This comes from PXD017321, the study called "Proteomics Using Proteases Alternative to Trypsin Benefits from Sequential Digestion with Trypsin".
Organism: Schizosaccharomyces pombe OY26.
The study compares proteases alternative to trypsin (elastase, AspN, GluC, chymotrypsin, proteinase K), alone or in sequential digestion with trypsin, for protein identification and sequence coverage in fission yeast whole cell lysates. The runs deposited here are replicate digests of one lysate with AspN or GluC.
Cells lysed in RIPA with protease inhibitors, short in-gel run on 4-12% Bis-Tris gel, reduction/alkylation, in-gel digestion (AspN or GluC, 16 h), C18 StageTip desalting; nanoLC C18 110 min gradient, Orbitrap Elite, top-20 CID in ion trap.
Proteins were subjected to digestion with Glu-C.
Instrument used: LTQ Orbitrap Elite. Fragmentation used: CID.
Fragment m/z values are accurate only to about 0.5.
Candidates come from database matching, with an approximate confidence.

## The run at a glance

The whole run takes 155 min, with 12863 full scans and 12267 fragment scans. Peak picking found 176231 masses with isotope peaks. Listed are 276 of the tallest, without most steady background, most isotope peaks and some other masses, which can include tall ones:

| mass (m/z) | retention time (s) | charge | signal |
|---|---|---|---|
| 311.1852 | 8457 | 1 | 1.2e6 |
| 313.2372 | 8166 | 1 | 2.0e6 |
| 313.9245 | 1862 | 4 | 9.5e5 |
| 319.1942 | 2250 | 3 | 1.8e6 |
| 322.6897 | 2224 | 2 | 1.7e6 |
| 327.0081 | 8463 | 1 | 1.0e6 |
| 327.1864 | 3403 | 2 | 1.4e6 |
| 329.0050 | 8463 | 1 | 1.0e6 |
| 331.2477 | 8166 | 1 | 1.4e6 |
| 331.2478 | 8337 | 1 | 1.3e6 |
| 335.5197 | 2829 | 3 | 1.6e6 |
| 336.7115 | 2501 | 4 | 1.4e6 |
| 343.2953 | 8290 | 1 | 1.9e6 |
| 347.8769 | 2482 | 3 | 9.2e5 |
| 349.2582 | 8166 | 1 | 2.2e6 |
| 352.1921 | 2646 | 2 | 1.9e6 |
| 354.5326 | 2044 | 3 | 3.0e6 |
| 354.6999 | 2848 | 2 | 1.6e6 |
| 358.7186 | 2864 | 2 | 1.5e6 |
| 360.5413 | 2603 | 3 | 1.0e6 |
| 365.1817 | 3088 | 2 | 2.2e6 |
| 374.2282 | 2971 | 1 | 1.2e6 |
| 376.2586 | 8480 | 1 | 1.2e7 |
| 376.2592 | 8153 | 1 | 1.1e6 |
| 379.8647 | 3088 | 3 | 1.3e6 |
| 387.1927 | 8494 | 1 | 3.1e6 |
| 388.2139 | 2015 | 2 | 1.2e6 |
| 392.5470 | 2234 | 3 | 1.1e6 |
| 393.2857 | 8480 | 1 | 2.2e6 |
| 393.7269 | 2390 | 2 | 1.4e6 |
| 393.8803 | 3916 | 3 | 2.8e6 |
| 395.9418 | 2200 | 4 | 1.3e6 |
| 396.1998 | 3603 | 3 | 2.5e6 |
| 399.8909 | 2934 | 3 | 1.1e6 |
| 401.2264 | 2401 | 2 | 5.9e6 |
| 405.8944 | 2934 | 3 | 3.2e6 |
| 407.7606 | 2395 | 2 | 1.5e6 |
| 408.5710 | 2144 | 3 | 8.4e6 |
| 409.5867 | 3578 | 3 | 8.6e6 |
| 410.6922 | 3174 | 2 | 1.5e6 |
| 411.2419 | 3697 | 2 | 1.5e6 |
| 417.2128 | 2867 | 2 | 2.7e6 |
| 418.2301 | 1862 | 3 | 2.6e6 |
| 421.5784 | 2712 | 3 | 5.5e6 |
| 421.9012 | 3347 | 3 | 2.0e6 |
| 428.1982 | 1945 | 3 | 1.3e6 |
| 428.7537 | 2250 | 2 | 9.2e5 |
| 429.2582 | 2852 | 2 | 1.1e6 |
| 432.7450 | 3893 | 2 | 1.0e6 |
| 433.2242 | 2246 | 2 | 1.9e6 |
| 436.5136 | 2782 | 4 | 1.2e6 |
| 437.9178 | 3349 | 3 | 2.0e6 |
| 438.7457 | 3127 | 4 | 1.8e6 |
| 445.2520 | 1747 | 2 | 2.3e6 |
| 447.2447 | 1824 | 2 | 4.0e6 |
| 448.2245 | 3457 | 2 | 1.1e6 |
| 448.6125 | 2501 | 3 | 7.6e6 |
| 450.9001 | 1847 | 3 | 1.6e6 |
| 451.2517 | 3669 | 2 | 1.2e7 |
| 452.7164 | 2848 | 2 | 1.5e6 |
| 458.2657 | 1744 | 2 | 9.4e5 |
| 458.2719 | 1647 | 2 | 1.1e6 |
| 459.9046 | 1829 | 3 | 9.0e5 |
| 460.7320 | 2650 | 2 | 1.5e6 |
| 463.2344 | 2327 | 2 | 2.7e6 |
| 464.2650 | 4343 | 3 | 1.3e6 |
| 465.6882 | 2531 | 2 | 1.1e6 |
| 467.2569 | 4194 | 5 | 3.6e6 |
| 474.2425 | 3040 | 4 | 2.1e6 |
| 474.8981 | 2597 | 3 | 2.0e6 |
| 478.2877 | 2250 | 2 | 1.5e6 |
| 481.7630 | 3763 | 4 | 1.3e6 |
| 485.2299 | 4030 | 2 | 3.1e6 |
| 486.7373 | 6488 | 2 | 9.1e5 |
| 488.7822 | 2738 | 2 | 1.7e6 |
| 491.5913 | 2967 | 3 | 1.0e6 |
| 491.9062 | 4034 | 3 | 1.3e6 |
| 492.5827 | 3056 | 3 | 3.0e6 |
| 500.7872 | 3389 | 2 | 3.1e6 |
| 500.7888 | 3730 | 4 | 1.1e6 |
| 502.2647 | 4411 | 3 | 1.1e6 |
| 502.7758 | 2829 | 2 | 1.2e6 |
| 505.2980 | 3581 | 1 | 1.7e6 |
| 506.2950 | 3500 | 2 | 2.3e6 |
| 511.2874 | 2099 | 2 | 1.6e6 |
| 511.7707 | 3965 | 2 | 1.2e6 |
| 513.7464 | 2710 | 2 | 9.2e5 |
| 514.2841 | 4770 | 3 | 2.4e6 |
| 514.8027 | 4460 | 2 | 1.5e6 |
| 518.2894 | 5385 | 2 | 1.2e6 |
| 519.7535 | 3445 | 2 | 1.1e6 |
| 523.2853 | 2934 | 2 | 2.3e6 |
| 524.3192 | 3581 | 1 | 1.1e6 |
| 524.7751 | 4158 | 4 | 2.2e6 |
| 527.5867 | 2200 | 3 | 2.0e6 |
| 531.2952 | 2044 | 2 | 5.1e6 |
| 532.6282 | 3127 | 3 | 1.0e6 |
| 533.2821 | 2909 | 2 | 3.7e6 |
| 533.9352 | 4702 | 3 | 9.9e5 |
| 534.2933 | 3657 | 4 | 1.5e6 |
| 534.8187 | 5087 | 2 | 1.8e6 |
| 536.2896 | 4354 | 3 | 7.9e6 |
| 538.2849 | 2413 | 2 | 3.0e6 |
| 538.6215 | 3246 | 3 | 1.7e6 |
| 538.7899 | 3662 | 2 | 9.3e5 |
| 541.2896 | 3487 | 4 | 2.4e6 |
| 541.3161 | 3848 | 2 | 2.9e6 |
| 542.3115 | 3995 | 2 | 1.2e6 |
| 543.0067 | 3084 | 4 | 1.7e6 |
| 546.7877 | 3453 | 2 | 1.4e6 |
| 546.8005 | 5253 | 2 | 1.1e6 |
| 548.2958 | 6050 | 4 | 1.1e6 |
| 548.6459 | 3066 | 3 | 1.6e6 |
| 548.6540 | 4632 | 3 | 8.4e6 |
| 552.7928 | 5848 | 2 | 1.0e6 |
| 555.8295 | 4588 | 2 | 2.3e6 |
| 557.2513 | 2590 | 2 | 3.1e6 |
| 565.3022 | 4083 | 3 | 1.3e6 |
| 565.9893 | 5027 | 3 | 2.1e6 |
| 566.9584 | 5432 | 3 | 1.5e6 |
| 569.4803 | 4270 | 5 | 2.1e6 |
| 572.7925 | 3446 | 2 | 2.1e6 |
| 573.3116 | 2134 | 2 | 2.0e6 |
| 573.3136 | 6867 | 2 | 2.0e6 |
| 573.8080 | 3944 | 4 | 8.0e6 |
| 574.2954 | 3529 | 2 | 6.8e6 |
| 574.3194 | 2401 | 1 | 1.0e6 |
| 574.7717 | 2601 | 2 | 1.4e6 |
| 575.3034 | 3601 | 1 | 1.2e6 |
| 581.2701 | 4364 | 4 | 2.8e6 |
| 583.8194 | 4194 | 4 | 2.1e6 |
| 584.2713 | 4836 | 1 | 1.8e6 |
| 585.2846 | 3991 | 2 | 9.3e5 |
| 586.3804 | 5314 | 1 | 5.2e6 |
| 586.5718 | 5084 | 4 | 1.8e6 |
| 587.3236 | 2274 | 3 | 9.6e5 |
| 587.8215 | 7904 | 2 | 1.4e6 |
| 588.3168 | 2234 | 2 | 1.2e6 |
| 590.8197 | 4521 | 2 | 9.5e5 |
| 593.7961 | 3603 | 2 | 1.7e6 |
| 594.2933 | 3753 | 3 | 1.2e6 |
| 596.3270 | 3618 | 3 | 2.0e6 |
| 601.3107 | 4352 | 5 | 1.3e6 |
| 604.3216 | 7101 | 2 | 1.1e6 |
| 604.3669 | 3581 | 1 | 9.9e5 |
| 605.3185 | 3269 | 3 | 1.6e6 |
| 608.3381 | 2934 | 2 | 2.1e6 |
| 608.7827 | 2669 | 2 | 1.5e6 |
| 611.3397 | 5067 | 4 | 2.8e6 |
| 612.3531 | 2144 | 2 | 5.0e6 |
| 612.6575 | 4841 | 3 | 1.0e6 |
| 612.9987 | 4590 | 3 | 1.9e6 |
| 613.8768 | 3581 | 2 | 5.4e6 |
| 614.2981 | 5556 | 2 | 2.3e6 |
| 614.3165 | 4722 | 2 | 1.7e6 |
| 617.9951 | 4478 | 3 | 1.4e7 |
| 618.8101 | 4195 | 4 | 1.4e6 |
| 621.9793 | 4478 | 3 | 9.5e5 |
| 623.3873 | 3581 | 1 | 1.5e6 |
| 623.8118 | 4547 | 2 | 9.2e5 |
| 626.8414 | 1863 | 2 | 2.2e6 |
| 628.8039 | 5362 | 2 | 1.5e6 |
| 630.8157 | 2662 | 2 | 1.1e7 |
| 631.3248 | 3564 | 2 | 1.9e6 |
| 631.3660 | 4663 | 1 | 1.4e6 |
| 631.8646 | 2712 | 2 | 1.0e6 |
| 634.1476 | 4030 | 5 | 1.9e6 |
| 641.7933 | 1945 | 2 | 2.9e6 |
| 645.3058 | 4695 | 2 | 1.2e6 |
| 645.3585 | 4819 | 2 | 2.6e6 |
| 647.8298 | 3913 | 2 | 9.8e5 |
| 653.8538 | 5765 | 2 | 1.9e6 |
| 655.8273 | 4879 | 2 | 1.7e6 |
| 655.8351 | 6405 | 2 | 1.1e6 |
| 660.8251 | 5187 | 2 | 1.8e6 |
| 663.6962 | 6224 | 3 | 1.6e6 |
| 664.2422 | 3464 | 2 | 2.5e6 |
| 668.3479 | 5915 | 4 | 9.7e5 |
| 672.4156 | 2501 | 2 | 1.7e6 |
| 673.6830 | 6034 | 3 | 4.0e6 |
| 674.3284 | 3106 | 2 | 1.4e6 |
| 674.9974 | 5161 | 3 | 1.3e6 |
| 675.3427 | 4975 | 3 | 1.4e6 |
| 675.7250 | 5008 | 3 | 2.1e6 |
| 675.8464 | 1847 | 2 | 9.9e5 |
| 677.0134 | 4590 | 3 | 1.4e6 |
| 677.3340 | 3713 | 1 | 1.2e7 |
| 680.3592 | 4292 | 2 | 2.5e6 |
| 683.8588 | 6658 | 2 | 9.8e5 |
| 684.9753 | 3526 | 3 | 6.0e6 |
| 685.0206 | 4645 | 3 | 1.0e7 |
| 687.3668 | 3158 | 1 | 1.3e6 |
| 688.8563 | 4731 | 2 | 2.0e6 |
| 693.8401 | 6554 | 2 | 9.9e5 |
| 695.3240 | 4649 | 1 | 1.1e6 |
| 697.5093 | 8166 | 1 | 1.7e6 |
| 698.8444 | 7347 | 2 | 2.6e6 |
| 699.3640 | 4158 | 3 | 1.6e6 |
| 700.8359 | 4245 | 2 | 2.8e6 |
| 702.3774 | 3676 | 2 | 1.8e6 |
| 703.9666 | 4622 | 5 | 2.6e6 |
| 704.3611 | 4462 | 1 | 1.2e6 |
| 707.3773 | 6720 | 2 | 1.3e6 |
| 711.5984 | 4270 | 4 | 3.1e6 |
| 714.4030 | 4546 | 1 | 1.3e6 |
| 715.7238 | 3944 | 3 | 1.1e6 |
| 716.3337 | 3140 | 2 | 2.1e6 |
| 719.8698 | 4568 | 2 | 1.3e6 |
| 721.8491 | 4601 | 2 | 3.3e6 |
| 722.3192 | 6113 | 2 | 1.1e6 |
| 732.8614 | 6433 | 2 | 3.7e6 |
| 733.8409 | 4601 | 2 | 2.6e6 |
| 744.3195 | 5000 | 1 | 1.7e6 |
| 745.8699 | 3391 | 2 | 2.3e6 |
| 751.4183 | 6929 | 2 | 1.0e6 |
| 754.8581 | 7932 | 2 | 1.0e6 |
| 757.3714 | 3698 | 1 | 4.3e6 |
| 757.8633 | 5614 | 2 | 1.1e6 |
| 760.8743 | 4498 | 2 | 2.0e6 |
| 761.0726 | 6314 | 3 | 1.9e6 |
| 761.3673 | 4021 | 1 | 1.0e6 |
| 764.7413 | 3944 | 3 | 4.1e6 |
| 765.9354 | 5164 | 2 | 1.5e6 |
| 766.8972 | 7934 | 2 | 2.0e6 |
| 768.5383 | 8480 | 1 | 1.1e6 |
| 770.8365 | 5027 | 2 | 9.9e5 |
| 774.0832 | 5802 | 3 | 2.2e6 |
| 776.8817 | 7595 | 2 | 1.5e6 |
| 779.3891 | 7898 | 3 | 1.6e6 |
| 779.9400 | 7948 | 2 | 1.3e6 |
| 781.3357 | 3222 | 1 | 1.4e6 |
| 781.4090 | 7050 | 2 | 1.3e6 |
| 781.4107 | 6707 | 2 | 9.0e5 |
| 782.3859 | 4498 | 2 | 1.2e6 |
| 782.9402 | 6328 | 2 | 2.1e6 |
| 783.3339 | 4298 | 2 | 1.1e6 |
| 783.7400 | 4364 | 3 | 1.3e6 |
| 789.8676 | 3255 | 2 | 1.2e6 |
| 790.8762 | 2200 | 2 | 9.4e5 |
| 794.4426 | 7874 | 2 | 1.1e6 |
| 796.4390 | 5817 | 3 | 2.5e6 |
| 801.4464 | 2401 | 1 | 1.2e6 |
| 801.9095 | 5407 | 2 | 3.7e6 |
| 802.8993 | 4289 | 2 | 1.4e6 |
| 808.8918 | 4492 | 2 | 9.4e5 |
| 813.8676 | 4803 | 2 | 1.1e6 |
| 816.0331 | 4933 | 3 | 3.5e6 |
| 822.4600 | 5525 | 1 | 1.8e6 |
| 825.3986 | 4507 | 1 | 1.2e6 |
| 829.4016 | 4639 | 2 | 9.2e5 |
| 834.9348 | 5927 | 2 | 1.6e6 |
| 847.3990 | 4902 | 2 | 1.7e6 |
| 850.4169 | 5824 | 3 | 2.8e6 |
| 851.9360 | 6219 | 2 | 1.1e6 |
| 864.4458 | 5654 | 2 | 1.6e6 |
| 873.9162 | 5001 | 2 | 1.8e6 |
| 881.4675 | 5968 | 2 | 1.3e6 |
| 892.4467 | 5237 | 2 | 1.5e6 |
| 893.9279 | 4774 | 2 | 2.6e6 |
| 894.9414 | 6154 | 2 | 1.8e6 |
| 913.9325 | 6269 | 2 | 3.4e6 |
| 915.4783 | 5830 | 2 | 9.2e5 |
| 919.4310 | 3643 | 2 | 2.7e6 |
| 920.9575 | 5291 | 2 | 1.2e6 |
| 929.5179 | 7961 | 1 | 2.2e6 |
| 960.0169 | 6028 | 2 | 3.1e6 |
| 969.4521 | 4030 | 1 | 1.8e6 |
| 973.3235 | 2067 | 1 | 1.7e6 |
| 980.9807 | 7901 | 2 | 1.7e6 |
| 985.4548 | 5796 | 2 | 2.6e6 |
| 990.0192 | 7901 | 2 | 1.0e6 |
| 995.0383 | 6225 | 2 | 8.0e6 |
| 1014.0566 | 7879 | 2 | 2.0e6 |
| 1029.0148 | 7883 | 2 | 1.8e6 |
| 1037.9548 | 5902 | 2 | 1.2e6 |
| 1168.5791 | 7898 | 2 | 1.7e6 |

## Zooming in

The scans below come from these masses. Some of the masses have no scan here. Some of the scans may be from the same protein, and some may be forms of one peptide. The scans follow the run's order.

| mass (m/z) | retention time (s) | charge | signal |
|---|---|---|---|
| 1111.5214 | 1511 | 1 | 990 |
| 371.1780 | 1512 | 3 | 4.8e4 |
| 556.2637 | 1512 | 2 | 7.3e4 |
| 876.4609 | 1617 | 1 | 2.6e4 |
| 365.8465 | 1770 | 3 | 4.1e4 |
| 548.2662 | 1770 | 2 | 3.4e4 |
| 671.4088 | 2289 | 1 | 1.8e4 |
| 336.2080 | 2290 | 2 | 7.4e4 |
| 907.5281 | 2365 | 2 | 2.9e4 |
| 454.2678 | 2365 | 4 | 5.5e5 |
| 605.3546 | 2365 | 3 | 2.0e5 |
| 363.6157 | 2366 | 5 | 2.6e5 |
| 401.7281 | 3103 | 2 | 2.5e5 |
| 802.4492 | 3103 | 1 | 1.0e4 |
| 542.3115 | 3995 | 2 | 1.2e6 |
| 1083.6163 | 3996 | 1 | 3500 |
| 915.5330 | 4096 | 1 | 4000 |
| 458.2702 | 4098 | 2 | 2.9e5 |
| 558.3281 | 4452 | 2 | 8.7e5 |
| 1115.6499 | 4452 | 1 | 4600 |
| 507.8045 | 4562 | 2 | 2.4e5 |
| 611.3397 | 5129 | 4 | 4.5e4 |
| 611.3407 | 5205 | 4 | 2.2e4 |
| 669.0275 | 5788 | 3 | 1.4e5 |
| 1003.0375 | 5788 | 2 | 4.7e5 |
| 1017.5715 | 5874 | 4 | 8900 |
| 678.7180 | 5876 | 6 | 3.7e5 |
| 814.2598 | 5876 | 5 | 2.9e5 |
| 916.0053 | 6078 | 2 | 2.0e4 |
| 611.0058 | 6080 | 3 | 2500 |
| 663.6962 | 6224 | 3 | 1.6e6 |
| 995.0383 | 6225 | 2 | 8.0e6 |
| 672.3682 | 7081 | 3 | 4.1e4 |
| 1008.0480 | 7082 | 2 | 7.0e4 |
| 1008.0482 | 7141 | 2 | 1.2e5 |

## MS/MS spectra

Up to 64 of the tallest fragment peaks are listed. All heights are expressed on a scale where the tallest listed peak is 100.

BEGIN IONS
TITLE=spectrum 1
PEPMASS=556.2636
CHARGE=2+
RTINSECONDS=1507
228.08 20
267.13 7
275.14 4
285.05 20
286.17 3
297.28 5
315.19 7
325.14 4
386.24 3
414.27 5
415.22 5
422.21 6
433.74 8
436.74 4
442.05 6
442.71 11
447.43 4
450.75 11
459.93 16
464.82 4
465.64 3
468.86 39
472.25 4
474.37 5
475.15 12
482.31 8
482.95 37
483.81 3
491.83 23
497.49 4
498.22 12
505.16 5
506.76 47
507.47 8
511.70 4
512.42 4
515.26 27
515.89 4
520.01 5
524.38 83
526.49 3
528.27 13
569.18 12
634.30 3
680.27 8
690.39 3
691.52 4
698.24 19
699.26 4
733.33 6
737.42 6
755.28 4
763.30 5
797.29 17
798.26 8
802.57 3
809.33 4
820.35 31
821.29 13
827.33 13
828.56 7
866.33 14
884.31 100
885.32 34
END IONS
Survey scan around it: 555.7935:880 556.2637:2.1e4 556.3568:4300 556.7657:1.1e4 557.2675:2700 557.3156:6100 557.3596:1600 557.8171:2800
Explained peaks:
- y2, 285.05
- y3, 422.21
- y4, 569.18
- y5, 698.24
- y6, 797.29
- y7, 884.31
- y7++, 442.71
- y8++, 506.76
- b2, 228.08
- b3, 315.19
- b4, 414.27
- b6, 690.39
- b7, 827.33
- b8++, 482.95
- y2-H2O, 267.13
- y5-H2O, 680.27
- y7-H2O, 866.33
- b7-H2O, 809.33
- a4, 386.24
- a5, 515.26
- y5 iso1, 699.26
- y6 iso1, 798.26
- y7 iso1, 885.32
ID: VKSVEM[+15.9949]HHE
Certainty: high
Source protein: Elongation factor 1-alpha-A (tef101, P0CT53) (or a close relative)

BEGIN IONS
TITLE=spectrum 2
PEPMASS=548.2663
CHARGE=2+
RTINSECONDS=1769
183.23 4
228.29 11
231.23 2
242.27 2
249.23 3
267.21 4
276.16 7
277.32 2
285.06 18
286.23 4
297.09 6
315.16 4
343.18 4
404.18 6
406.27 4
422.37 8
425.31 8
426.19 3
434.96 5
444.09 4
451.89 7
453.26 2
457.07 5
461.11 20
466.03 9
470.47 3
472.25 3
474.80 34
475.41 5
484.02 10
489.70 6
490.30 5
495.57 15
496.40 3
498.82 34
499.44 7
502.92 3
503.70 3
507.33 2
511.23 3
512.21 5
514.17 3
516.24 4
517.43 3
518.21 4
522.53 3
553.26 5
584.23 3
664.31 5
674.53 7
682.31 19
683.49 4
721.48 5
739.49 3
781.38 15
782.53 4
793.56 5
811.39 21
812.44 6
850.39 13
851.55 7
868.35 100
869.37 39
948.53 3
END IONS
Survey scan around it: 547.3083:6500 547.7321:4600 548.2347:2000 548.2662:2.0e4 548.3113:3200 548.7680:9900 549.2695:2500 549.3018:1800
Compared with scan 1, the neutral mass is about 15.99 Da lighter. Recurring here: that scan's b2, b3, y2 and y3. Moved by the same mass, divided by the ion's charge: that scan's b6 to 674.53, b7 to 811.39, b8++ to 474.80, y4 to 553.26, y5 to 682.31.
Explained peaks:
- y2, 285.06
- y3, 422.37
- y4, 553.26
- y5, 682.31
- y6, 781.38
- y7, 868.35
- y8++, 498.82
- b2, 228.29
- b3, 315.16
- b6, 674.53
- b7, 811.39
- b8, 948.53
- b8++, 474.80
- y2-H2O, 267.21
- y3-H2O, 404.18
- y5-H2O, 664.31
- y7-H2O, 850.39
- b7-H2O, 793.56
- y5 iso1, 683.49
- y6 iso1, 782.53
- b7 iso1, 812.44
- y7-H2O iso1, 851.55
- y7 iso1, 869.37
ID: VKSVEMHHE
Certainty: high
Source protein: Elongation factor 1-alpha-A (tef101, P0CT53) (or a close relative)

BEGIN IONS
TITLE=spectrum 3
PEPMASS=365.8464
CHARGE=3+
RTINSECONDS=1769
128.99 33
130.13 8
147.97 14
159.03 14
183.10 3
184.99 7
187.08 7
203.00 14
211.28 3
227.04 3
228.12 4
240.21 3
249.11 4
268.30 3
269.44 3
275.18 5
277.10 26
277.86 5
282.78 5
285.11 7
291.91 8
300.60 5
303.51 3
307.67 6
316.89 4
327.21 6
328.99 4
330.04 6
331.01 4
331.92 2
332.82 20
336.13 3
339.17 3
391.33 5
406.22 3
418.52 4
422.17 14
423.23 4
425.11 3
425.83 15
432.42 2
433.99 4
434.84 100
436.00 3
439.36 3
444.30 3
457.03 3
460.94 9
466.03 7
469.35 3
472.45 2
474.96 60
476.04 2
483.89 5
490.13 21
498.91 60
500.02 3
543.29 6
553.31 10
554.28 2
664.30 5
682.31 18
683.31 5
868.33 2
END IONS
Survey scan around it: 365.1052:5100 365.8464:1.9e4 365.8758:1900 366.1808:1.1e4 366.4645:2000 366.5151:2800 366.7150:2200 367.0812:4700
Same neutral mass as scan 2, at another charge and at about the same time. Shared peaks include that scan's b2, b8++, y2, y3, y4, y5, y7 and y8++.
Explained peaks:
- y1, 147.97
- y2, 285.11
- y3, 422.17
- y4, 553.31
- y4++, 277.10
- y5, 682.31
- y6++, 391.33
- y7, 868.33
- y7++, 434.84
- y8++, 498.91
- b2, 228.12
- b5, 543.29
- b7++, 406.22
- b8++, 474.96
- y7-H2O++, 425.83
- y5-H2O++ or y8+++, 332.82
- y8-NH3++ or y8-H2O++, 490.13
- y3 iso1, 423.23
- y4 iso1, 554.28
- y5 iso1, 683.31
ID: VKSVEMHHE
Certainty: high
Source protein: Elongation factor 1-alpha-A (tef101, P0CT53) (or a close relative)

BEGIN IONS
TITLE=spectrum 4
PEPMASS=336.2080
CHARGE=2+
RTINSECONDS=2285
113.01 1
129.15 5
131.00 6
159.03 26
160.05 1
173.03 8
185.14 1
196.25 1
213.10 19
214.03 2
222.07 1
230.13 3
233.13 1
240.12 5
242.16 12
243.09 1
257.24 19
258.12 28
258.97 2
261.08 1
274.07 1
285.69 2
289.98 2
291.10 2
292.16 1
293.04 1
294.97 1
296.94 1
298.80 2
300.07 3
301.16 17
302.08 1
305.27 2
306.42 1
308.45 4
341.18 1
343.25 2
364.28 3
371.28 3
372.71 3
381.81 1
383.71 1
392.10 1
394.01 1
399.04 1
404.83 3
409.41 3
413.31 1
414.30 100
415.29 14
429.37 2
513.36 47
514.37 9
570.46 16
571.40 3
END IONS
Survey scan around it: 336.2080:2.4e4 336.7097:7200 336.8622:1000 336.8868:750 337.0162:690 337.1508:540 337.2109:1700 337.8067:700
Explained peaks:
- y2, 173.03
- y3, 301.16
- y4, 414.30
- y5, 513.36
- y5++, 257.24
- y6, 570.46
- y6++, 285.69
- b2, 159.03
- b3, 258.12
- b4, 371.28
- b3-H2O, 240.12
- a2, 131.00
- a3, 230.13
- y4 iso1, 415.29
- y5 iso1, 514.37
- y6 iso1, 571.40
ID: TGVIKPG
Certainty: high
Source protein: Elongation factor 1-alpha-A (tef101, P0CT53) (or a close relative)

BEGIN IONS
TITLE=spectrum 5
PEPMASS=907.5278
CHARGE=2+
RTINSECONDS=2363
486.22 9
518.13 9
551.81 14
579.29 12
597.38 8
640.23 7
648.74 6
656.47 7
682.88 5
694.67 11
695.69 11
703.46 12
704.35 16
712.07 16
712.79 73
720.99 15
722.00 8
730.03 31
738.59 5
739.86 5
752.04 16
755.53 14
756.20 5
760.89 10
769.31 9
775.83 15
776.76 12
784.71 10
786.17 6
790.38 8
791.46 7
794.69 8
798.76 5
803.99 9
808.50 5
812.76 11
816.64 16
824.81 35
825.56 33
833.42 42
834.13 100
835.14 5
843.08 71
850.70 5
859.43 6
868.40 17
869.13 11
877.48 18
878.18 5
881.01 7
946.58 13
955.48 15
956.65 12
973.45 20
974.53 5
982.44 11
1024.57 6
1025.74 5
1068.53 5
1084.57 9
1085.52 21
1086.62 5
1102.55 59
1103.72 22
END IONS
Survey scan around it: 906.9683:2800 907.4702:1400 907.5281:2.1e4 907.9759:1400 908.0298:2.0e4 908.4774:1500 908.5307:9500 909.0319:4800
Explained peaks:
- y4, 518.13
- y6, 703.46
- y7, 790.38
- y8, 946.58
- y9, 1102.55
- y9++, 551.81
- y12++, 730.03
- y13++, 794.69
- b5, 597.38
- b7, 868.40
- b8, 1024.57
- b14++, 834.13
- y9-H2O, 1084.57
- b5-H2O, 579.29
- y9 iso1, 1103.72
ID: LIEKIDRRSGKKIEE
Certainty: high
Source protein: Elongation factor 1-alpha-A (tef101, P0CT53) (or a close relative)

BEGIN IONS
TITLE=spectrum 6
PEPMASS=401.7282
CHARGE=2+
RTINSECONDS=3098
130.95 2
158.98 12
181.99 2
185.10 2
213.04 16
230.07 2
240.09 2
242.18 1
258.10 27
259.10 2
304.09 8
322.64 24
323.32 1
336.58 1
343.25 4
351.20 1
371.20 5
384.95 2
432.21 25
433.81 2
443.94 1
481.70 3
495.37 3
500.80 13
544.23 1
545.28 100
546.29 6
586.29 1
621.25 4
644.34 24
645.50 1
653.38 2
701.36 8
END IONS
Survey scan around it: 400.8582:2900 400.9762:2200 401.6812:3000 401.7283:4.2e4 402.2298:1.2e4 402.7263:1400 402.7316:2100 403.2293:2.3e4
Compared with scan 4, this peptide measures about 131.04 Da heavier. The peaks in common include that scan's b2, b3 and b4. Moved by the same mass, divided by the ion's charge: scan 4's y2 to 304.09 (y3 here), y3 to 432.21 (y4 here), y4 to 545.28 (y5 here), y5 to 644.34 (y6 here), y5++ to 322.64 (y6++ here).
Explained peaks:
- y3, 304.09
- y4, 432.21
- y5, 545.28
- y6, 644.34
- y6++, 322.64
- y7, 701.36
- b2, 158.98
- b3, 258.10
- b4, 371.20
- b7, 653.38
- b3-H2O, 240.09
- a2, 130.95
- a3, 230.07
- a4, 343.25
- y5 iso1, 546.29
- y6 iso1, 645.50
ID: TGVIKPGM
Certainty: high
Source protein: Elongation factor 1-alpha-A (tef101, P0CT53) (or a close relative)

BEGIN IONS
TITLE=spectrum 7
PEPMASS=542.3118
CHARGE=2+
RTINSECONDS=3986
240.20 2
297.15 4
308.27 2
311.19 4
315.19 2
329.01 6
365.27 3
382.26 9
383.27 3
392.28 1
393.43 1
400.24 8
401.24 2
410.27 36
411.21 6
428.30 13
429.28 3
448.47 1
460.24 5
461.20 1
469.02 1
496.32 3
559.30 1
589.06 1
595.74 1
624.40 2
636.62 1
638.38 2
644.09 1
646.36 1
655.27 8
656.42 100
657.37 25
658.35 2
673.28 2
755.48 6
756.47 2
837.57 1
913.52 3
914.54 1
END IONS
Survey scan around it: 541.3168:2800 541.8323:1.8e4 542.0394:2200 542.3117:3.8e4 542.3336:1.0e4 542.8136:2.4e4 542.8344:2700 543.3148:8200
Explained peaks:
- y4, 460.24
- y6, 656.42
- y7, 755.48
- y9, 913.52
- b5, 428.30
- b7, 624.40
- b4-H2O, 311.19
- b5-H2O, 410.27
- a5, 400.24
- b5-H2O iso1, 411.21
- b5 iso1, 429.28
- y4 iso1, 461.20
- y6 iso1, 657.37
- y7 iso1, 756.47
- y9 iso1, 914.54
ID: GIGTVPVGRVE
Certainty: high
Source protein: Elongation factor 1-alpha-A (tef101, P0CT53) (or a close relative)

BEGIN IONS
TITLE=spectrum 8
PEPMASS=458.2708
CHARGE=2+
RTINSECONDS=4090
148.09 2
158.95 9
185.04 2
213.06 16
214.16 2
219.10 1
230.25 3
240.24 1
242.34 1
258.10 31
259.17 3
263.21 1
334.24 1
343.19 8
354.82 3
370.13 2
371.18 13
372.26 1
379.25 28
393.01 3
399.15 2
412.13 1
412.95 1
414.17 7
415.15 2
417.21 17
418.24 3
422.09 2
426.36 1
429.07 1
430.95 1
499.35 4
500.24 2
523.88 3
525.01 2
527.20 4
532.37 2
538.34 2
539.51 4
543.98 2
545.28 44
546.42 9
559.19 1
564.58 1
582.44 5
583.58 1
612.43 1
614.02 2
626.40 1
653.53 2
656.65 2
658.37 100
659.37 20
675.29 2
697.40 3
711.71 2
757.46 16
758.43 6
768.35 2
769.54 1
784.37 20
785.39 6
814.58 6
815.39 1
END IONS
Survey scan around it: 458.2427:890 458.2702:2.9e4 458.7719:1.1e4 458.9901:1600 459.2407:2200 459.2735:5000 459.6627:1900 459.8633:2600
Against scan 6, the neutral mass is about 113.09 Da heavier. Shared peaks include that scan's b2, b3 and b4. Shifted by that mass, divided by the ion's charge: scan 6's y3 to 417.21 (y4 here), y4 to 545.28 (y5 here), y5 to 658.37 (y6 here), y6 to 757.46 (y7 here), y6++ to 379.25 (y7++ here).
Explained peaks:
- y4, 417.21
- y5, 545.28
- y6, 658.37
- y7, 757.46
- y7++, 379.25
- y8, 814.58
- b2, 158.95
- b3, 258.10
- b4, 371.18
- b5, 499.35
- b8, 784.37
- a3, 230.25
- a4, 343.19
- b4 iso1, 372.26
- y4 iso1, 418.24
- b5 iso1, 500.24
- y5 iso1, 546.42
- y6 iso1, 659.37
- y7 iso1, 758.43
- b8 iso1, 785.39
- y8 iso1, 815.39
ID: TGVIKPGMI
Certainty: high
Source protein: Elongation factor 1-alpha-A (tef101, P0CT53) (or a close relative)

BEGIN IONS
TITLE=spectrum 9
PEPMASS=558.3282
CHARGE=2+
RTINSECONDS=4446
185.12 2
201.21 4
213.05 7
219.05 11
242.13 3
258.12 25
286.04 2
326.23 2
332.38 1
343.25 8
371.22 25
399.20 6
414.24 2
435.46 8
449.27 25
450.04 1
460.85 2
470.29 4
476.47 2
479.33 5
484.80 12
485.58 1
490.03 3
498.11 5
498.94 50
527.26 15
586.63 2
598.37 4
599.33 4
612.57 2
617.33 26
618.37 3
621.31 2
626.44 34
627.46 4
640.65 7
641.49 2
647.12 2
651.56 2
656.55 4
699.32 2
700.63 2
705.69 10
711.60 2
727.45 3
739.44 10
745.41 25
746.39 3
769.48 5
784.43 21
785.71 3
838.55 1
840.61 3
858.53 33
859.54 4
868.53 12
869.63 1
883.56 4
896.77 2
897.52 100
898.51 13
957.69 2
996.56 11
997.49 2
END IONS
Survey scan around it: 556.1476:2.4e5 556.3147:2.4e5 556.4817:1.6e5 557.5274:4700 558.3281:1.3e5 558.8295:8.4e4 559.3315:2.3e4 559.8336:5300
Against scan 8, this peptide measures about 200.11 Da heavier. Shared peaks include that scan's b3, b4 and b8. Shifted by that mass, divided by the ion's charge: scan 8's y4 to 617.33 (y6 here), y5 to 745.41 (y7 here), y6 to 858.53 (y8 here), y7++ to 479.33 (y9++ here).
Explained peaks:
- y2, 219.05
- y6, 617.33
- y7, 745.41
- y8, 858.53
- y9++, 479.33
- b3, 258.12
- b4, 371.22
- b8, 784.43
- b9, 897.52
- b9++, 449.27
- b10, 996.56
- y6-H2O, 599.33
- y7-H2O, 727.45
- y8-H2O, 840.61
- y9-H2O++, 470.29
- a4, 343.25
- b10++ or y10-H2O++, 498.94
- y6 iso1, 618.37
- y7 iso1, 746.39
- y8 iso1, 859.54
- b9 iso1, 898.51
ID: TGVIKPGMIVT
Certainty: high
Source protein: Elongation factor 1-alpha-A (tef101, P0CT53) (or a close relative)

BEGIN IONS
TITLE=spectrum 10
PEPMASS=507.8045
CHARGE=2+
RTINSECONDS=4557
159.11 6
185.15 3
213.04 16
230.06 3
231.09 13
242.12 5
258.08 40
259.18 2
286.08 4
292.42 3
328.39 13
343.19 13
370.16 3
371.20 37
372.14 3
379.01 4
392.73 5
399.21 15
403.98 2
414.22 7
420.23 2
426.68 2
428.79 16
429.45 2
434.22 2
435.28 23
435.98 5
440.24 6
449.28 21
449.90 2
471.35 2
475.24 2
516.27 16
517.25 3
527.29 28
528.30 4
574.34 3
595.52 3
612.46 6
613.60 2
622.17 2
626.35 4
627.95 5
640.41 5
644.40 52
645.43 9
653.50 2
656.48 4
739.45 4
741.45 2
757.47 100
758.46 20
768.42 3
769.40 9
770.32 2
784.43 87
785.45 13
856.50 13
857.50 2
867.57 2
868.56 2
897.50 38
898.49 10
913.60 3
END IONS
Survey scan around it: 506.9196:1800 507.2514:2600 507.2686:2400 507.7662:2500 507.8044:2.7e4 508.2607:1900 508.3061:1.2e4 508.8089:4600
Relative to scan 8, the neutral mass is about 99.07 Da heavier. Recurring here: scan 8's b2, b3, b4 and b8. Shifted by that mass, divided by the ion's charge: that scan's y4 to 516.27 (y5 here), y5 to 644.40 (y6 here), y6 to 757.47 (y7 here), y7 to 856.50 (y8 here), y7++ to 428.79 (y8++ here).
Explained peaks:
- y2, 231.09
- y5, 516.27
- y6, 644.40
- y7, 757.47
- y8, 856.50
- y8++, 428.79
- y9, 913.60
- b2, 159.11
- b3, 258.08
- b4, 371.20
- b7, 653.50
- b8, 784.43
- b9, 897.50
- b9++, 449.28
- y6-H2O, 626.35
- y7-H2O, 739.45
- a3, 230.06
- a4, 343.19
- a5, 471.35
- b4 iso1, 372.14
- y5 iso1, 517.25
- y6 iso1, 645.43
- y7 iso1, 758.46
- b8 iso1, 785.45
- y8 iso1, 857.50
- b9 iso1, 898.49
ID: TGVIKPGMIV
Certainty: high
Source protein: Elongation factor 1-alpha-A (tef101, P0CT53) (or a close relative)

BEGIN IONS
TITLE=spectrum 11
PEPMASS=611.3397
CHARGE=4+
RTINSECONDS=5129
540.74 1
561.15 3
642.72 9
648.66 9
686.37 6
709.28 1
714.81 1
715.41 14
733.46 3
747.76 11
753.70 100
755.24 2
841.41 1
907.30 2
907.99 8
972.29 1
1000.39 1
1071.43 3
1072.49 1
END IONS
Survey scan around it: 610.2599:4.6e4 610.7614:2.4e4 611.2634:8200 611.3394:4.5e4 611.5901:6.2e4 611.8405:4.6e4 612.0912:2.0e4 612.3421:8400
Explained peaks:
- y16++, 907.99
- y18+++, 686.37
- y19+++, 715.41
- y20+++, 753.70
- y17-H2O+++ or y17-NH3+++, 642.72
- y11++ or y17+++, 648.66
- y20-H2O+++ or y20-NH3+++, 747.76
ID: AIDSIEPPARPTDKPLRLPLQD
Certainty: fairly high
Source protein: Elongation factor 1-alpha-A (tef101, P0CT53) (or a close relative)

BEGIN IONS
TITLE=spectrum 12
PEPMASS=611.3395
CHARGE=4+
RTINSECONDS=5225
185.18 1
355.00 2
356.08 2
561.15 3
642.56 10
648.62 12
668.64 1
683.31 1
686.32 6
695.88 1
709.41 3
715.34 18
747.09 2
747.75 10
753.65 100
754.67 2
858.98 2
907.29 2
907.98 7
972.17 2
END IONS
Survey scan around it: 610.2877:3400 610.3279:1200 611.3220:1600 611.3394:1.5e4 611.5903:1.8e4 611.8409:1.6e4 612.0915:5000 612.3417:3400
Same precursor as scan 11, but 2 min later. The peaks in common include that scan's y16++, y18+++, y19+++ and y20+++.
Explained peaks:
- y16++, 907.98
- y18+++, 686.32
- y19+++, 715.34
- y20+++, 753.65
- b2, 185.18
- y17-H2O+++, 642.56
- y11++ or y17+++, 648.62
- y20-H2O+++ or y20-NH3+++, 747.75
ID: AIDSIEPPARPTDKPLRLPLQD
Certainty: fairly high
Source protein: Elongation factor 1-alpha-A (tef101, P0CT53) (or a close relative)

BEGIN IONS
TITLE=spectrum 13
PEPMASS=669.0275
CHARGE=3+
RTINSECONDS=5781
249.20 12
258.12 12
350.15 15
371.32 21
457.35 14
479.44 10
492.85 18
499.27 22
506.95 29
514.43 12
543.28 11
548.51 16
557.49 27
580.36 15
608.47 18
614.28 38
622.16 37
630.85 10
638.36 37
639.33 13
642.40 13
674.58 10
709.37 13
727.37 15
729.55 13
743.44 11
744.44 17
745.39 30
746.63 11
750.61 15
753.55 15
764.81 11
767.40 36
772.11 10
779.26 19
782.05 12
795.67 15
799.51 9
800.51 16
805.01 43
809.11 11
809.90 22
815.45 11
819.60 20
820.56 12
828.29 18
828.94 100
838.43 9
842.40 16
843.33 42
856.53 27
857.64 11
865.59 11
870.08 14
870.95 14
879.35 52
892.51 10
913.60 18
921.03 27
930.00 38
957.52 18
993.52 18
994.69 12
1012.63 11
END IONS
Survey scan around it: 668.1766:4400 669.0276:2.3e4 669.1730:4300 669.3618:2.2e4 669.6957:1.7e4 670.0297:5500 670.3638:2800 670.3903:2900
Against scan 8, this peptide measures about 1089.53 Da heavier. The peaks in common include scan 8's b3, b4 and b5.
Explained peaks:
- y2, 249.20
- y3, 350.15
- y8, 745.39
- y9, 892.51
- y10, 993.52
- b3, 258.12
- b4, 371.32
- b5, 499.27
- b8, 800.51
- b9, 913.60
- b9++, 457.35
- b10, 1012.63
- b10++, 506.95
- b11++, 557.49
- b12++, 630.85
- b15++, 750.61
- b16++, 779.26
- b17++, 828.94
- b18++, 879.35
- b19++, 930.00
- y8-H2O, 727.37
- b12-H2O++, 622.16
- y10 iso1, 994.69
ID: TGVIKPGM[+15.9949]IVTFAPAGVTTE
Certainty: fairly high
Source protein: Elongation factor 1-alpha-A (tef101, P0CT53) (or a close relative)

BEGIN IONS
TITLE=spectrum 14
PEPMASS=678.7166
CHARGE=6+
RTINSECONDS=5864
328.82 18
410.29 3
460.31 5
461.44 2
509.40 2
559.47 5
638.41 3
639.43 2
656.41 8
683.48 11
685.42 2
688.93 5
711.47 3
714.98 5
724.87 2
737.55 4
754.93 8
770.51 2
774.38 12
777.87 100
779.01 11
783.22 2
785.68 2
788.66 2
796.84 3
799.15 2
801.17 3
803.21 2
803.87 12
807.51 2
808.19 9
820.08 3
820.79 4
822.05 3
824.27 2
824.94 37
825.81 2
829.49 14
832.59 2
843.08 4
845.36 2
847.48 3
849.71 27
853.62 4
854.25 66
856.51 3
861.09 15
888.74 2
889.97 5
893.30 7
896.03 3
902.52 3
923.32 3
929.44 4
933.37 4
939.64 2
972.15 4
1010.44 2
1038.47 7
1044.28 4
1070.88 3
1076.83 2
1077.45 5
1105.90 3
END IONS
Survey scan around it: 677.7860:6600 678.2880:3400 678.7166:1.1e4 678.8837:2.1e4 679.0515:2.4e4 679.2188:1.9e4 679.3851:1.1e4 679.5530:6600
Explained peaks:
- y4, 460.31
- y5, 559.47
- y6, 656.41
- y6++, 328.82
- y8, 856.51
- y21++, 1105.90
- y6-H2O, 638.41
- y4 iso1, 461.44
ID: AIDSIEPPARPTDKPLRLPLQDVYKIGGIGTVPVGRVE
Certainty: low
Source protein: Elongation factor 1-alpha-A (tef101, P0CT53) (or a close relative), if the peptide is right

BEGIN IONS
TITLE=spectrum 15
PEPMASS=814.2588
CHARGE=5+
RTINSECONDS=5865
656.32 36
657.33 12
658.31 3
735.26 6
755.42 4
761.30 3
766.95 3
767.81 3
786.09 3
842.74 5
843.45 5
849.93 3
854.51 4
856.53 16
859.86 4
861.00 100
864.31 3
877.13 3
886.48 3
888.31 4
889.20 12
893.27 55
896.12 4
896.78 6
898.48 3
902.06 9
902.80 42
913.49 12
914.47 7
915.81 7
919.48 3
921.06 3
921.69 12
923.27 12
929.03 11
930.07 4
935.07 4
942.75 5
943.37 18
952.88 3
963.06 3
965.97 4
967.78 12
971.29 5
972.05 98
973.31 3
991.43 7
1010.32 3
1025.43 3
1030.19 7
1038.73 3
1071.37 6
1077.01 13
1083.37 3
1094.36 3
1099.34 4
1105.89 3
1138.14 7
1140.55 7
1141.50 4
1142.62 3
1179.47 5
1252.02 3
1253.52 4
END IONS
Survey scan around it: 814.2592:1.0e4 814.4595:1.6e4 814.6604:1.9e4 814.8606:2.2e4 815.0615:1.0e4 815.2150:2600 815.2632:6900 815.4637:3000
Against scan 7, this peptide measures about 2983.65 Da heavier. The peaks in common include that scan's y6, y7 and y9.
Explained peaks:
- y6, 656.32
- y7, 755.42
- y8, 856.53
- y9, 913.49
- y12, 1140.55
- y6 iso1, 657.33
- y9 iso1, 914.47
- y12 iso1, 1141.50
ID: AIDSIEPPARPTDKPLRLPLQDVYKIGGIGTVPVGRVE
Certainty: fairly high
Source protein: Elongation factor 1-alpha-A (tef101, P0CT53) (or a close relative)

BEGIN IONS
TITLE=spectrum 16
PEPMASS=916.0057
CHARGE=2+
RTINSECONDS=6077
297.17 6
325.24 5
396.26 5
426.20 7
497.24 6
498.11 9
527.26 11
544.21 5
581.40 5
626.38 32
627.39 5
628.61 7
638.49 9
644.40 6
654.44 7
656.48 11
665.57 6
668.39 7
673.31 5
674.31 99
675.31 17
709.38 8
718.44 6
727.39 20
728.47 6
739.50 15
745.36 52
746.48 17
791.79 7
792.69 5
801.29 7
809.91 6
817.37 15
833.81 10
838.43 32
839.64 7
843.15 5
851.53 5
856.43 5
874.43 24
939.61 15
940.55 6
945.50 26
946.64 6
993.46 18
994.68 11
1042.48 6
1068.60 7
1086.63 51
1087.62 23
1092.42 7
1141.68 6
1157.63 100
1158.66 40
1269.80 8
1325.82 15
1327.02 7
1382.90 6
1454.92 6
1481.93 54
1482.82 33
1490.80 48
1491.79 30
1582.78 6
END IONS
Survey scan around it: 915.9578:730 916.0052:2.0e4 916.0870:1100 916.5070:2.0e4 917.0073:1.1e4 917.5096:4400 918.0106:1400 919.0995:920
Relative to scan 13, this peptide measures about 174.06 Da lighter. The peaks in common include scan 13's y8 and y10. Shifted by that mass: scan 13's b8 to 626.38 (b6 here), b9 to 739.50 (b7 here), b10 to 838.43 (b8 here).
Explained peaks:
- y7, 674.31
- y8, 745.36
- y10, 993.46
- y11, 1092.42
- y15, 1490.80
- y16++, 809.91
- b6, 626.38
- b7, 739.50
- b8, 838.43
- b9, 939.61
- b10, 1086.63
- b11, 1157.63
- b13, 1325.82
- b14, 1382.90
- b15, 1481.93
- b16, 1582.78
- y8-H2O, 727.39
- y9-H2O, 874.43
- b10-H2O, 1068.60
- b6 iso1, 627.39
- y7 iso1, 675.31
- y8-H2O iso1, 728.47
- y8 iso1, 746.48
- b9 iso1, 940.55
- b10 iso1, 1087.62
- b11 iso1, 1158.66
- b15 iso1, 1482.82
- y15 iso1, 1491.79
ID: VIKPGMIVTFAPAGVTTE
Certainty: high
Source protein: Elongation factor 1-alpha-A (tef101, P0CT53) (or a close relative)

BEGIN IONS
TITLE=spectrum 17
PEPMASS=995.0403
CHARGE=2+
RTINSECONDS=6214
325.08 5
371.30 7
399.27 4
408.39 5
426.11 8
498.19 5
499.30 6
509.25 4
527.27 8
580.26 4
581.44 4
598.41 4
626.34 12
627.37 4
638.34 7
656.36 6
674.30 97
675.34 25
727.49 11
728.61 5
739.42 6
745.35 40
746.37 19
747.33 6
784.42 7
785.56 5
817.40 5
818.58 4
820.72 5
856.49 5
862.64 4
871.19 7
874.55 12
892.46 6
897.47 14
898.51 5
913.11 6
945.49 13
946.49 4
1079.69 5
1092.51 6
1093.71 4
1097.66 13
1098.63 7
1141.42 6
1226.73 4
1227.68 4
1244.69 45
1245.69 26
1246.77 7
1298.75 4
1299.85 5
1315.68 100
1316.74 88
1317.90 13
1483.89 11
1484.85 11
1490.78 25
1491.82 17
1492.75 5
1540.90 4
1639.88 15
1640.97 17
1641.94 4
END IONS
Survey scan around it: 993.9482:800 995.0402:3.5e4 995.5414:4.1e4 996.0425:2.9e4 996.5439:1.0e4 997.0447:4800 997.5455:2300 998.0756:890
Relative to scan 13, the neutral mass is about 15.99 Da lighter. Shared peaks include that scan's b4, b5, y8 and y9. Moved by the same mass: that scan's b8 to 784.42, b9 to 897.47.
Explained peaks:
- y7, 674.30
- y8, 745.35
- y9, 892.46
- y11, 1092.51
- y15, 1490.78
- b4, 371.30
- b5, 499.30
- b8, 784.42
- b9, 897.47
- b11, 1097.66
- b12, 1244.69
- b13, 1315.68
- b15, 1483.89
- b16, 1540.90
- b17, 1639.88
- y7-H2O, 656.36
- b11-H2O, 1079.69
- b12-H2O, 1226.73
- b13-NH3, 1298.75
- y7 iso1, 675.34
- y8 iso1, 746.37
- b8 iso1, 785.56
- b9 iso1, 898.51
- b11 iso1, 1098.63
- b12 iso1, 1245.69
- b13 iso1, 1316.74
- b15 iso1, 1484.85
- y15 iso1, 1491.82
- b17 iso1, 1640.97
ID: TGVIKPGMIVTFAPAGVTTE
Certainty: high
Source protein: Elongation factor 1-alpha-A (tef101, P0CT53) (or a close relative)

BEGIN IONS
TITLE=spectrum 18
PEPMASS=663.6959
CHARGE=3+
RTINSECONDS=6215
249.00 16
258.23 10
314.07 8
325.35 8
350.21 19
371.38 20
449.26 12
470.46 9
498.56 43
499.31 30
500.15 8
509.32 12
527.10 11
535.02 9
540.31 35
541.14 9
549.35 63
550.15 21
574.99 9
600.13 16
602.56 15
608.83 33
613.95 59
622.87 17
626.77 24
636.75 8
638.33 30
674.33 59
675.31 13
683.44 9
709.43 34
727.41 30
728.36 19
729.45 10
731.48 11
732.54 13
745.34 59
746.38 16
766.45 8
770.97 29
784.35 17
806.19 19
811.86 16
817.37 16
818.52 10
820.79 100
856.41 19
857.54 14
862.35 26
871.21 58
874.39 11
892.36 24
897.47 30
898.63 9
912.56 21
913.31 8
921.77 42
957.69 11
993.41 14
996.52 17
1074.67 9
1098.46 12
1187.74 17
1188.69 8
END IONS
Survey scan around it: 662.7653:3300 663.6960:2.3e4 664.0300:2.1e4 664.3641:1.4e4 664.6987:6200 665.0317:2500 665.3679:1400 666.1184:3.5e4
Same neutral mass as scan 17, at another charge and at about the same time. Recurring here: scan 17's b8, b9, y7, y8 and y9.
Explained peaks:
- y2, 249.00
- y3, 350.21
- y4, 449.26
- y7, 674.33
- y8, 745.34
- y9, 892.36
- y10, 993.41
- b3, 258.23
- b8, 784.35
- b9, 897.47
- b10, 996.52
- b10++, 498.56
- b11++, 549.35
- b12++, 622.87
- b16++, 770.97
- b17++, 820.79
- b18++, 871.21
- b19++, 921.77
- y9-H2O, 874.39
- b8-H2O, 766.45
- b11-H2O++, 540.31
- b12-H2O++, 613.95
- b19-H2O++, 912.56
- y7 iso1, 675.31
- y8 iso1, 746.38
- b9 iso1, 898.63
ID: TGVIKPGMIVTFAPAGVTTE
Certainty: high
Source protein: Elongation factor 1-alpha-A (tef101, P0CT53) (or a close relative)

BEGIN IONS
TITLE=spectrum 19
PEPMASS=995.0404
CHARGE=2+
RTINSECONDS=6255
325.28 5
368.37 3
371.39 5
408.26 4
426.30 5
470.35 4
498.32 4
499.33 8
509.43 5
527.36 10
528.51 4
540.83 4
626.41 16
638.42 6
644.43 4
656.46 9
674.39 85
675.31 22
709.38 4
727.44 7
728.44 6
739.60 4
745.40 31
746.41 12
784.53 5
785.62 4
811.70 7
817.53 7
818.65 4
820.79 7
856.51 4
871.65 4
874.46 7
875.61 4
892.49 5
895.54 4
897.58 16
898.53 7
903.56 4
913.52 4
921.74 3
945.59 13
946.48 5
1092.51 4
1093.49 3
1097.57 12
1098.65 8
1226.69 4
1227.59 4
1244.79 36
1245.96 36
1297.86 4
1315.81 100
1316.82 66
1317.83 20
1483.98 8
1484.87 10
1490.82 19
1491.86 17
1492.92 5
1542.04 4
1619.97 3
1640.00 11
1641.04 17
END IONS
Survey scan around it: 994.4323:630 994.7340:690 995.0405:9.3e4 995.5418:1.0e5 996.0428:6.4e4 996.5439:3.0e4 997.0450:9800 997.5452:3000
The same precursor as scan 17. The peaks in common include that scan's b13, b15, b17, y7, y8, y9, y11 and y15.
Explained peaks:
- y7, 674.39
- y8, 745.40
- y9, 892.49
- y11, 1092.51
- y15, 1490.82
- b4, 371.39
- b5, 499.33
- b8, 784.53
- b9, 897.58
- b11, 1097.57
- b12, 1244.79
- b13, 1315.81
- b15, 1483.98
- b17, 1640.00
- y7-H2O, 656.46
- y8-H2O, 727.44
- y9-H2O, 874.46
- b12-H2O, 1226.69
- b13-H2O, 1297.86
- y7 iso1, 675.31
- y8 iso1, 746.41
- y9-H2O iso1, 875.61
- b9 iso1, 898.53
- y11 iso1, 1093.49
- b11 iso1, 1098.65
- b12-H2O iso1, 1227.59
- b13 iso1, 1316.82
- y15 iso1, 1491.86
ID: TGVIKPGMIVTFAPAGVTTE
Certainty: high
Source protein: Elongation factor 1-alpha-A (tef101, P0CT53) (or a close relative)

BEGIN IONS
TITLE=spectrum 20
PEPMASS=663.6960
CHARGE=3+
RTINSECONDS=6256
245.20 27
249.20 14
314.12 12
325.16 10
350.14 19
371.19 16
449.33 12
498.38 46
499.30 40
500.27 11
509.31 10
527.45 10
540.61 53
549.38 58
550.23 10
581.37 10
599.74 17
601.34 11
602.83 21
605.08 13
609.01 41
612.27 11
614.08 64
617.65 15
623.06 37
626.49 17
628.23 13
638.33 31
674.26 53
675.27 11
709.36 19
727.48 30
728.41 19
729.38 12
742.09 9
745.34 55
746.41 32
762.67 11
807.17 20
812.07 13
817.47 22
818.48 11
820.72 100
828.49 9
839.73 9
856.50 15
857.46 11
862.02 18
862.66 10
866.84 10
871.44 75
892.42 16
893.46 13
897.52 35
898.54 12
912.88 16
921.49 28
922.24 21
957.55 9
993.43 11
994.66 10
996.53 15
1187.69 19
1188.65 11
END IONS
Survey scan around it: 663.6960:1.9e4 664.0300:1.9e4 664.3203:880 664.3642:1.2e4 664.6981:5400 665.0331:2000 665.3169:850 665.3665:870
The same neutral mass as scan 19, at another charge and at about the same time. Shared peaks include scan 19's b4, b9, y7, y8 and y9.
Explained peaks:
- y2, 249.20
- y3, 350.14
- y7, 674.26
- y8, 745.34
- y9, 892.42
- y10, 993.43
- b4, 371.19
- b9, 897.52
- b10, 996.53
- b11++, 549.38
- b12++, 623.06
- b17++, 820.72
- b18++, 871.44
- b19++, 921.49
- b12-H2O++, 614.08
- b18-H2O++, 862.02
- b9++ or y4, 449.33
- y7 iso1, 675.27
- y8 iso1, 746.41
- b9 iso1, 898.54
ID: TGVIKPGMIVTFAPAGVTTE
Certainty: high
Source protein: Elongation factor 1-alpha-A (tef101, P0CT53) (or a close relative)

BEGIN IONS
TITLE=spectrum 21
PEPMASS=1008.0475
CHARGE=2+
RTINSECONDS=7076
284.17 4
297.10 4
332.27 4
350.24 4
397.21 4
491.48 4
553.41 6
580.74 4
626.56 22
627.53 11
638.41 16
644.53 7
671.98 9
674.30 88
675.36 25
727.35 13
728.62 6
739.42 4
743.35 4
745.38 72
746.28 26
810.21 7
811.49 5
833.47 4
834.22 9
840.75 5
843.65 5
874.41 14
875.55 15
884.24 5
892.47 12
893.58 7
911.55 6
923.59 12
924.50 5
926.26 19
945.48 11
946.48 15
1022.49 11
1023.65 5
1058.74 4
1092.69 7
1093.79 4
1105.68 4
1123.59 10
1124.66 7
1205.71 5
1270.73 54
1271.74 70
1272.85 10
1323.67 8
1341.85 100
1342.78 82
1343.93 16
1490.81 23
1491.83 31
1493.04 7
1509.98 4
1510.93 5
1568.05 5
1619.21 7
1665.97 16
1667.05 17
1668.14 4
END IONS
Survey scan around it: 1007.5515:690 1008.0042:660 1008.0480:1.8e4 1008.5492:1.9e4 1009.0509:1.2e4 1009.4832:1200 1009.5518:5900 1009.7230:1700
Relative to scan 19, this peptide measures about 26.01 Da heavier. Shared peaks include that scan's y7, y8, y9, y11 and y15. Moved by the same mass: that scan's b4 to 397.21, b9 to 923.59, b11 to 1123.59, b12 to 1270.73, b13 to 1341.85.
Explained peaks:
- y3, 350.24
- y7, 674.30
- y8, 745.38
- y9, 892.47
- y11, 1092.69
- y12, 1205.71
- y15, 1490.81
- b3, 284.17
- b4, 397.21
- b9, 923.59
- b10, 1022.49
- b11, 1123.59
- b12, 1270.73
- b13, 1341.85
- b15, 1509.98
- b17, 1665.97
- b17++, 833.47
- y3-H2O, 332.27
- y8-H2O, 727.35
- y9-H2O, 874.41
- b11-H2O, 1105.68
- b13-H2O, 1323.67
- b15-H2O, 1491.83
- y7 iso1, 675.36
- y8 iso1, 746.28
- y9 iso1, 893.58
- b9 iso1, 924.50
- b10 iso1, 1023.65
- y11 iso1, 1093.79
- b11 iso1, 1124.66
- b13 iso1, 1342.78
- b17 iso1, 1667.05
ID: [+26.0157]-TGVIKPGMIVTFAPAGVTTE
Certainty: fairly high
Source protein: Elongation factor 1-alpha-A (tef101, P0CT53) (or a close relative)

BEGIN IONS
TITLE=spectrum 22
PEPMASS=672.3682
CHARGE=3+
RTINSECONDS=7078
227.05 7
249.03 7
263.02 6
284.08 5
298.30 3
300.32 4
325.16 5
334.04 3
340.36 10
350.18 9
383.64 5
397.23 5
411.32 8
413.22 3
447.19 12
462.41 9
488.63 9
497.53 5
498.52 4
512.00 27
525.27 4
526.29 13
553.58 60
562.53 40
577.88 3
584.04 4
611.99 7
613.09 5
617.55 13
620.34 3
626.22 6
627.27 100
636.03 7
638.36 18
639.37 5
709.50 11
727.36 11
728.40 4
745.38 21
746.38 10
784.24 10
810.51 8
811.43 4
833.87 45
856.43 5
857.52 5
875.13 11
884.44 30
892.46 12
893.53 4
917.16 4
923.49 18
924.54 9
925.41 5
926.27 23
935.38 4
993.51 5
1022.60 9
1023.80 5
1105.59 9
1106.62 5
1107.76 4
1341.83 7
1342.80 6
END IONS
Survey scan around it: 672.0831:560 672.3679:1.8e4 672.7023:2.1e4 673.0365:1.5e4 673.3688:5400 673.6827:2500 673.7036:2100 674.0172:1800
The same neutral mass as scan 21, at another charge and at about the same time. The peaks in common include that scan's b4, b9, b10, b13, b17++, y3, y8 and y9.
Explained peaks:
- y2, 249.03
- y3, 350.18
- y8, 745.38
- y9, 892.46
- y10, 993.51
- b3, 284.08
- b4, 397.23
- b5, 525.27
- b7++, 340.36
- b8, 810.51
- b9, 923.49
- b9++, 462.41
- b10, 1022.60
- b10++, 512.00
- b11++, 562.53
- b12++, 636.03
- b13, 1341.83
- b16++, 784.24
- b17++, 833.87
- b18++, 884.44
- y8-H2O, 727.36
- y17-H2O++, 857.52
- b11-H2O, 1105.59
- b11-H2O++, 553.58
- b18-H2O++, 875.13
- b12-H2O++ or b12-NH3++, 627.27
- y8-H2O iso1, 728.40
- y8 iso1, 746.38
- b8 iso1, 811.43
- y9 iso1, 893.53
- b9 iso1, 924.54
- b10 iso1, 1023.80
- b13 iso1, 1342.80
ID: [+26.0157]-TGVIKPGMIVTFAPAGVTTE
Certainty: medium
Source protein: Elongation factor 1-alpha-A (tef101, P0CT53) (or a close relative), if the peptide is right

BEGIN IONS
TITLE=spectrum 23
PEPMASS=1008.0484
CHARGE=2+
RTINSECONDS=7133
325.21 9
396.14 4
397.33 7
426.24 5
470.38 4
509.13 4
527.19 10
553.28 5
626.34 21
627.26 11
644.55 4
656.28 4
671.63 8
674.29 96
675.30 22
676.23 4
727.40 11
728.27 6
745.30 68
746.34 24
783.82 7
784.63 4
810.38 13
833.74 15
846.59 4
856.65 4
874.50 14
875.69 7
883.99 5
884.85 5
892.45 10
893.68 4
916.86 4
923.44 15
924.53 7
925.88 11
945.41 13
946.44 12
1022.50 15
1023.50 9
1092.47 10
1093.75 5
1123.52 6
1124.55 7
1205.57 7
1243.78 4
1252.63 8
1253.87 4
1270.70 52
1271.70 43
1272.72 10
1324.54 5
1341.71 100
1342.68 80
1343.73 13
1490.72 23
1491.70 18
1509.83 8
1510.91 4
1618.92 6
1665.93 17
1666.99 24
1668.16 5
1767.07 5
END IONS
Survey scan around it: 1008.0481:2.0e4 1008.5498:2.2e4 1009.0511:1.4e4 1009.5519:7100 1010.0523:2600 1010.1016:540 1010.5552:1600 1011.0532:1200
The same precursor as scan 21. The peaks in common include that scan's b15, b17, y7, y8, y9, y11, y12 and y15.
Explained peaks:
- y7, 674.29
- y8, 745.30
- y9, 892.45
- y11, 1092.47
- y12, 1205.57
- y15, 1490.72
- y16, 1618.92
- b4, 397.33
- b8, 810.38
- b9, 923.44
- b10, 1022.50
- b11, 1123.52
- b12, 1270.70
- b13, 1341.71
- b13++, 671.63
- b15, 1509.83
- b17, 1665.93
- b18, 1767.07
- b18++, 883.99
- y7-H2O, 656.28
- y8-H2O, 727.40
- b12-H2O, 1252.63
- y7 iso1, 675.30
- y8 iso1, 746.34
- b9 iso1, 924.53
- b10 iso1, 1023.50
- b12 iso1, 1271.70
- b13 iso1, 1342.68
- y15 iso1, 1491.70
- b15 iso1, 1510.91
ID: [+26.0157]-TGVIKPGMIVTFAPAGVTTE
Certainty: medium
Source protein: Elongation factor 1-alpha-A (tef101, P0CT53) (or a close relative), if the peptide is right

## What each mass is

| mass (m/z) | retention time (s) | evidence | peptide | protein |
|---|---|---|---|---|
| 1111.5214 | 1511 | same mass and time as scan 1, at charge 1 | VKSVEM[+15.9949]HHE | tef101 (or a close relative) |
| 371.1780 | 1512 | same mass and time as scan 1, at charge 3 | VKSVEM[+15.9949]HHE | tef101 (or a close relative) |
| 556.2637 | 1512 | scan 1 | VKSVEM[+15.9949]HHE | tef101 (or a close relative) |
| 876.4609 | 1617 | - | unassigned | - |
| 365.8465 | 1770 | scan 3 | VKSVEMHHE | tef101 (or a close relative) |
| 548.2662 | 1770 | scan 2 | VKSVEMHHE | tef101 (or a close relative) |
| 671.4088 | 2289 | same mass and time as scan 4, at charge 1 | TGVIKPG | tef101 (or a close relative) |
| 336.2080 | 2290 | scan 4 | TGVIKPG | tef101 (or a close relative) |
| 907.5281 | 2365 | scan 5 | LIEKIDRRSGKKIEE | tef101 (or a close relative) |
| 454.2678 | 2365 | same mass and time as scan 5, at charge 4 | LIEKIDRRSGKKIEE | tef101 (or a close relative) |
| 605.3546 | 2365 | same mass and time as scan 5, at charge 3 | LIEKIDRRSGKKIEE | tef101 (or a close relative) |
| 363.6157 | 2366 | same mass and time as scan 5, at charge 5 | LIEKIDRRSGKKIEE | tef101 (or a close relative) |
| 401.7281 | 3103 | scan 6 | TGVIKPGM | tef101 (or a close relative) |
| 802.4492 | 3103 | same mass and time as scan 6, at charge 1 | TGVIKPGM | tef101 (or a close relative) |
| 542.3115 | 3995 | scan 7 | GIGTVPVGRVE | tef101 (or a close relative) |
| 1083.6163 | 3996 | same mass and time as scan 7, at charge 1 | GIGTVPVGRVE | tef101 (or a close relative) |
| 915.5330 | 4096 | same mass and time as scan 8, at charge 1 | TGVIKPGMI | tef101 (or a close relative) |
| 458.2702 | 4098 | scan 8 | TGVIKPGMI | tef101 (or a close relative) |
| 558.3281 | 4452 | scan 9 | TGVIKPGMIVT | tef101 (or a close relative) |
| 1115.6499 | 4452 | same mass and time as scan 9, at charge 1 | TGVIKPGMIVT | tef101 (or a close relative) |
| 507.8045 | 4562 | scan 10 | TGVIKPGMIV | tef101 (or a close relative) |
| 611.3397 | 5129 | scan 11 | AIDSIEPPARPTDKPLRLPLQD | tef101 (or a close relative) |
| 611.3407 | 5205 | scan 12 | AIDSIEPPARPTDKPLRLPLQD | tef101 (or a close relative) |
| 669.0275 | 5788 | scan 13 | TGVIKPGM[+15.9949]IVTFAPAGVTTE | tef101 (or a close relative) |
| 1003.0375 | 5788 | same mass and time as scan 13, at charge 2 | TGVIKPGM[+15.9949]IVTFAPAGVTTE | tef101 (or a close relative) |
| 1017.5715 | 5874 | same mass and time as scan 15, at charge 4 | AIDSIEPPARPTDKPLRLPLQDVYKIGGIGTVPVGRVE | tef101 (or a close relative) |
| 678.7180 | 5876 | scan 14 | AIDSIEPPARPTDKPLRLPLQDVYKIGGIGTVPVGRVE (uncertain) | tef101 (or a close relative), if the peptide is right |
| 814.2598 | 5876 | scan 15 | AIDSIEPPARPTDKPLRLPLQDVYKIGGIGTVPVGRVE | tef101 (or a close relative) |
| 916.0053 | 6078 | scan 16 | VIKPGMIVTFAPAGVTTE | tef101 (or a close relative) |
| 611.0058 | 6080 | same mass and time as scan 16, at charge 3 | VIKPGMIVTFAPAGVTTE | tef101 (or a close relative) |
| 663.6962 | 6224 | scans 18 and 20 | TGVIKPGMIVTFAPAGVTTE | tef101 (or a close relative) |
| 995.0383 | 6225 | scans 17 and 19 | TGVIKPGMIVTFAPAGVTTE | tef101 (or a close relative) |
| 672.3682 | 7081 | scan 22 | [+26.0157]-TGVIKPGMIVTFAPAGVTTE (uncertain) | tef101 (or a close relative), if the peptide is right |
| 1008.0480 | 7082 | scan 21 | [+26.0157]-TGVIKPGMIVTFAPAGVTTE | tef101 (or a close relative) |
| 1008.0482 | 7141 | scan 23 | [+26.0157]-TGVIKPGMIVTFAPAGVTTE (uncertain) | tef101 (or a close relative), if the peptide is right |

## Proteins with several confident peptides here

- Scans 1, 2, 3, 4, 5, 6, 7, 8, 9, 10, 11, 12, 13, 15, 16, 17, 18, 19, 20 and 21: 12 peptides of Elongation factor 1-alpha-A (tef101, P0CT53). These scans cover residues 229-295 and 373-387 of its 460 residues. Each could also come from a close relative. Scans 14, 22 and 23 may belong here too.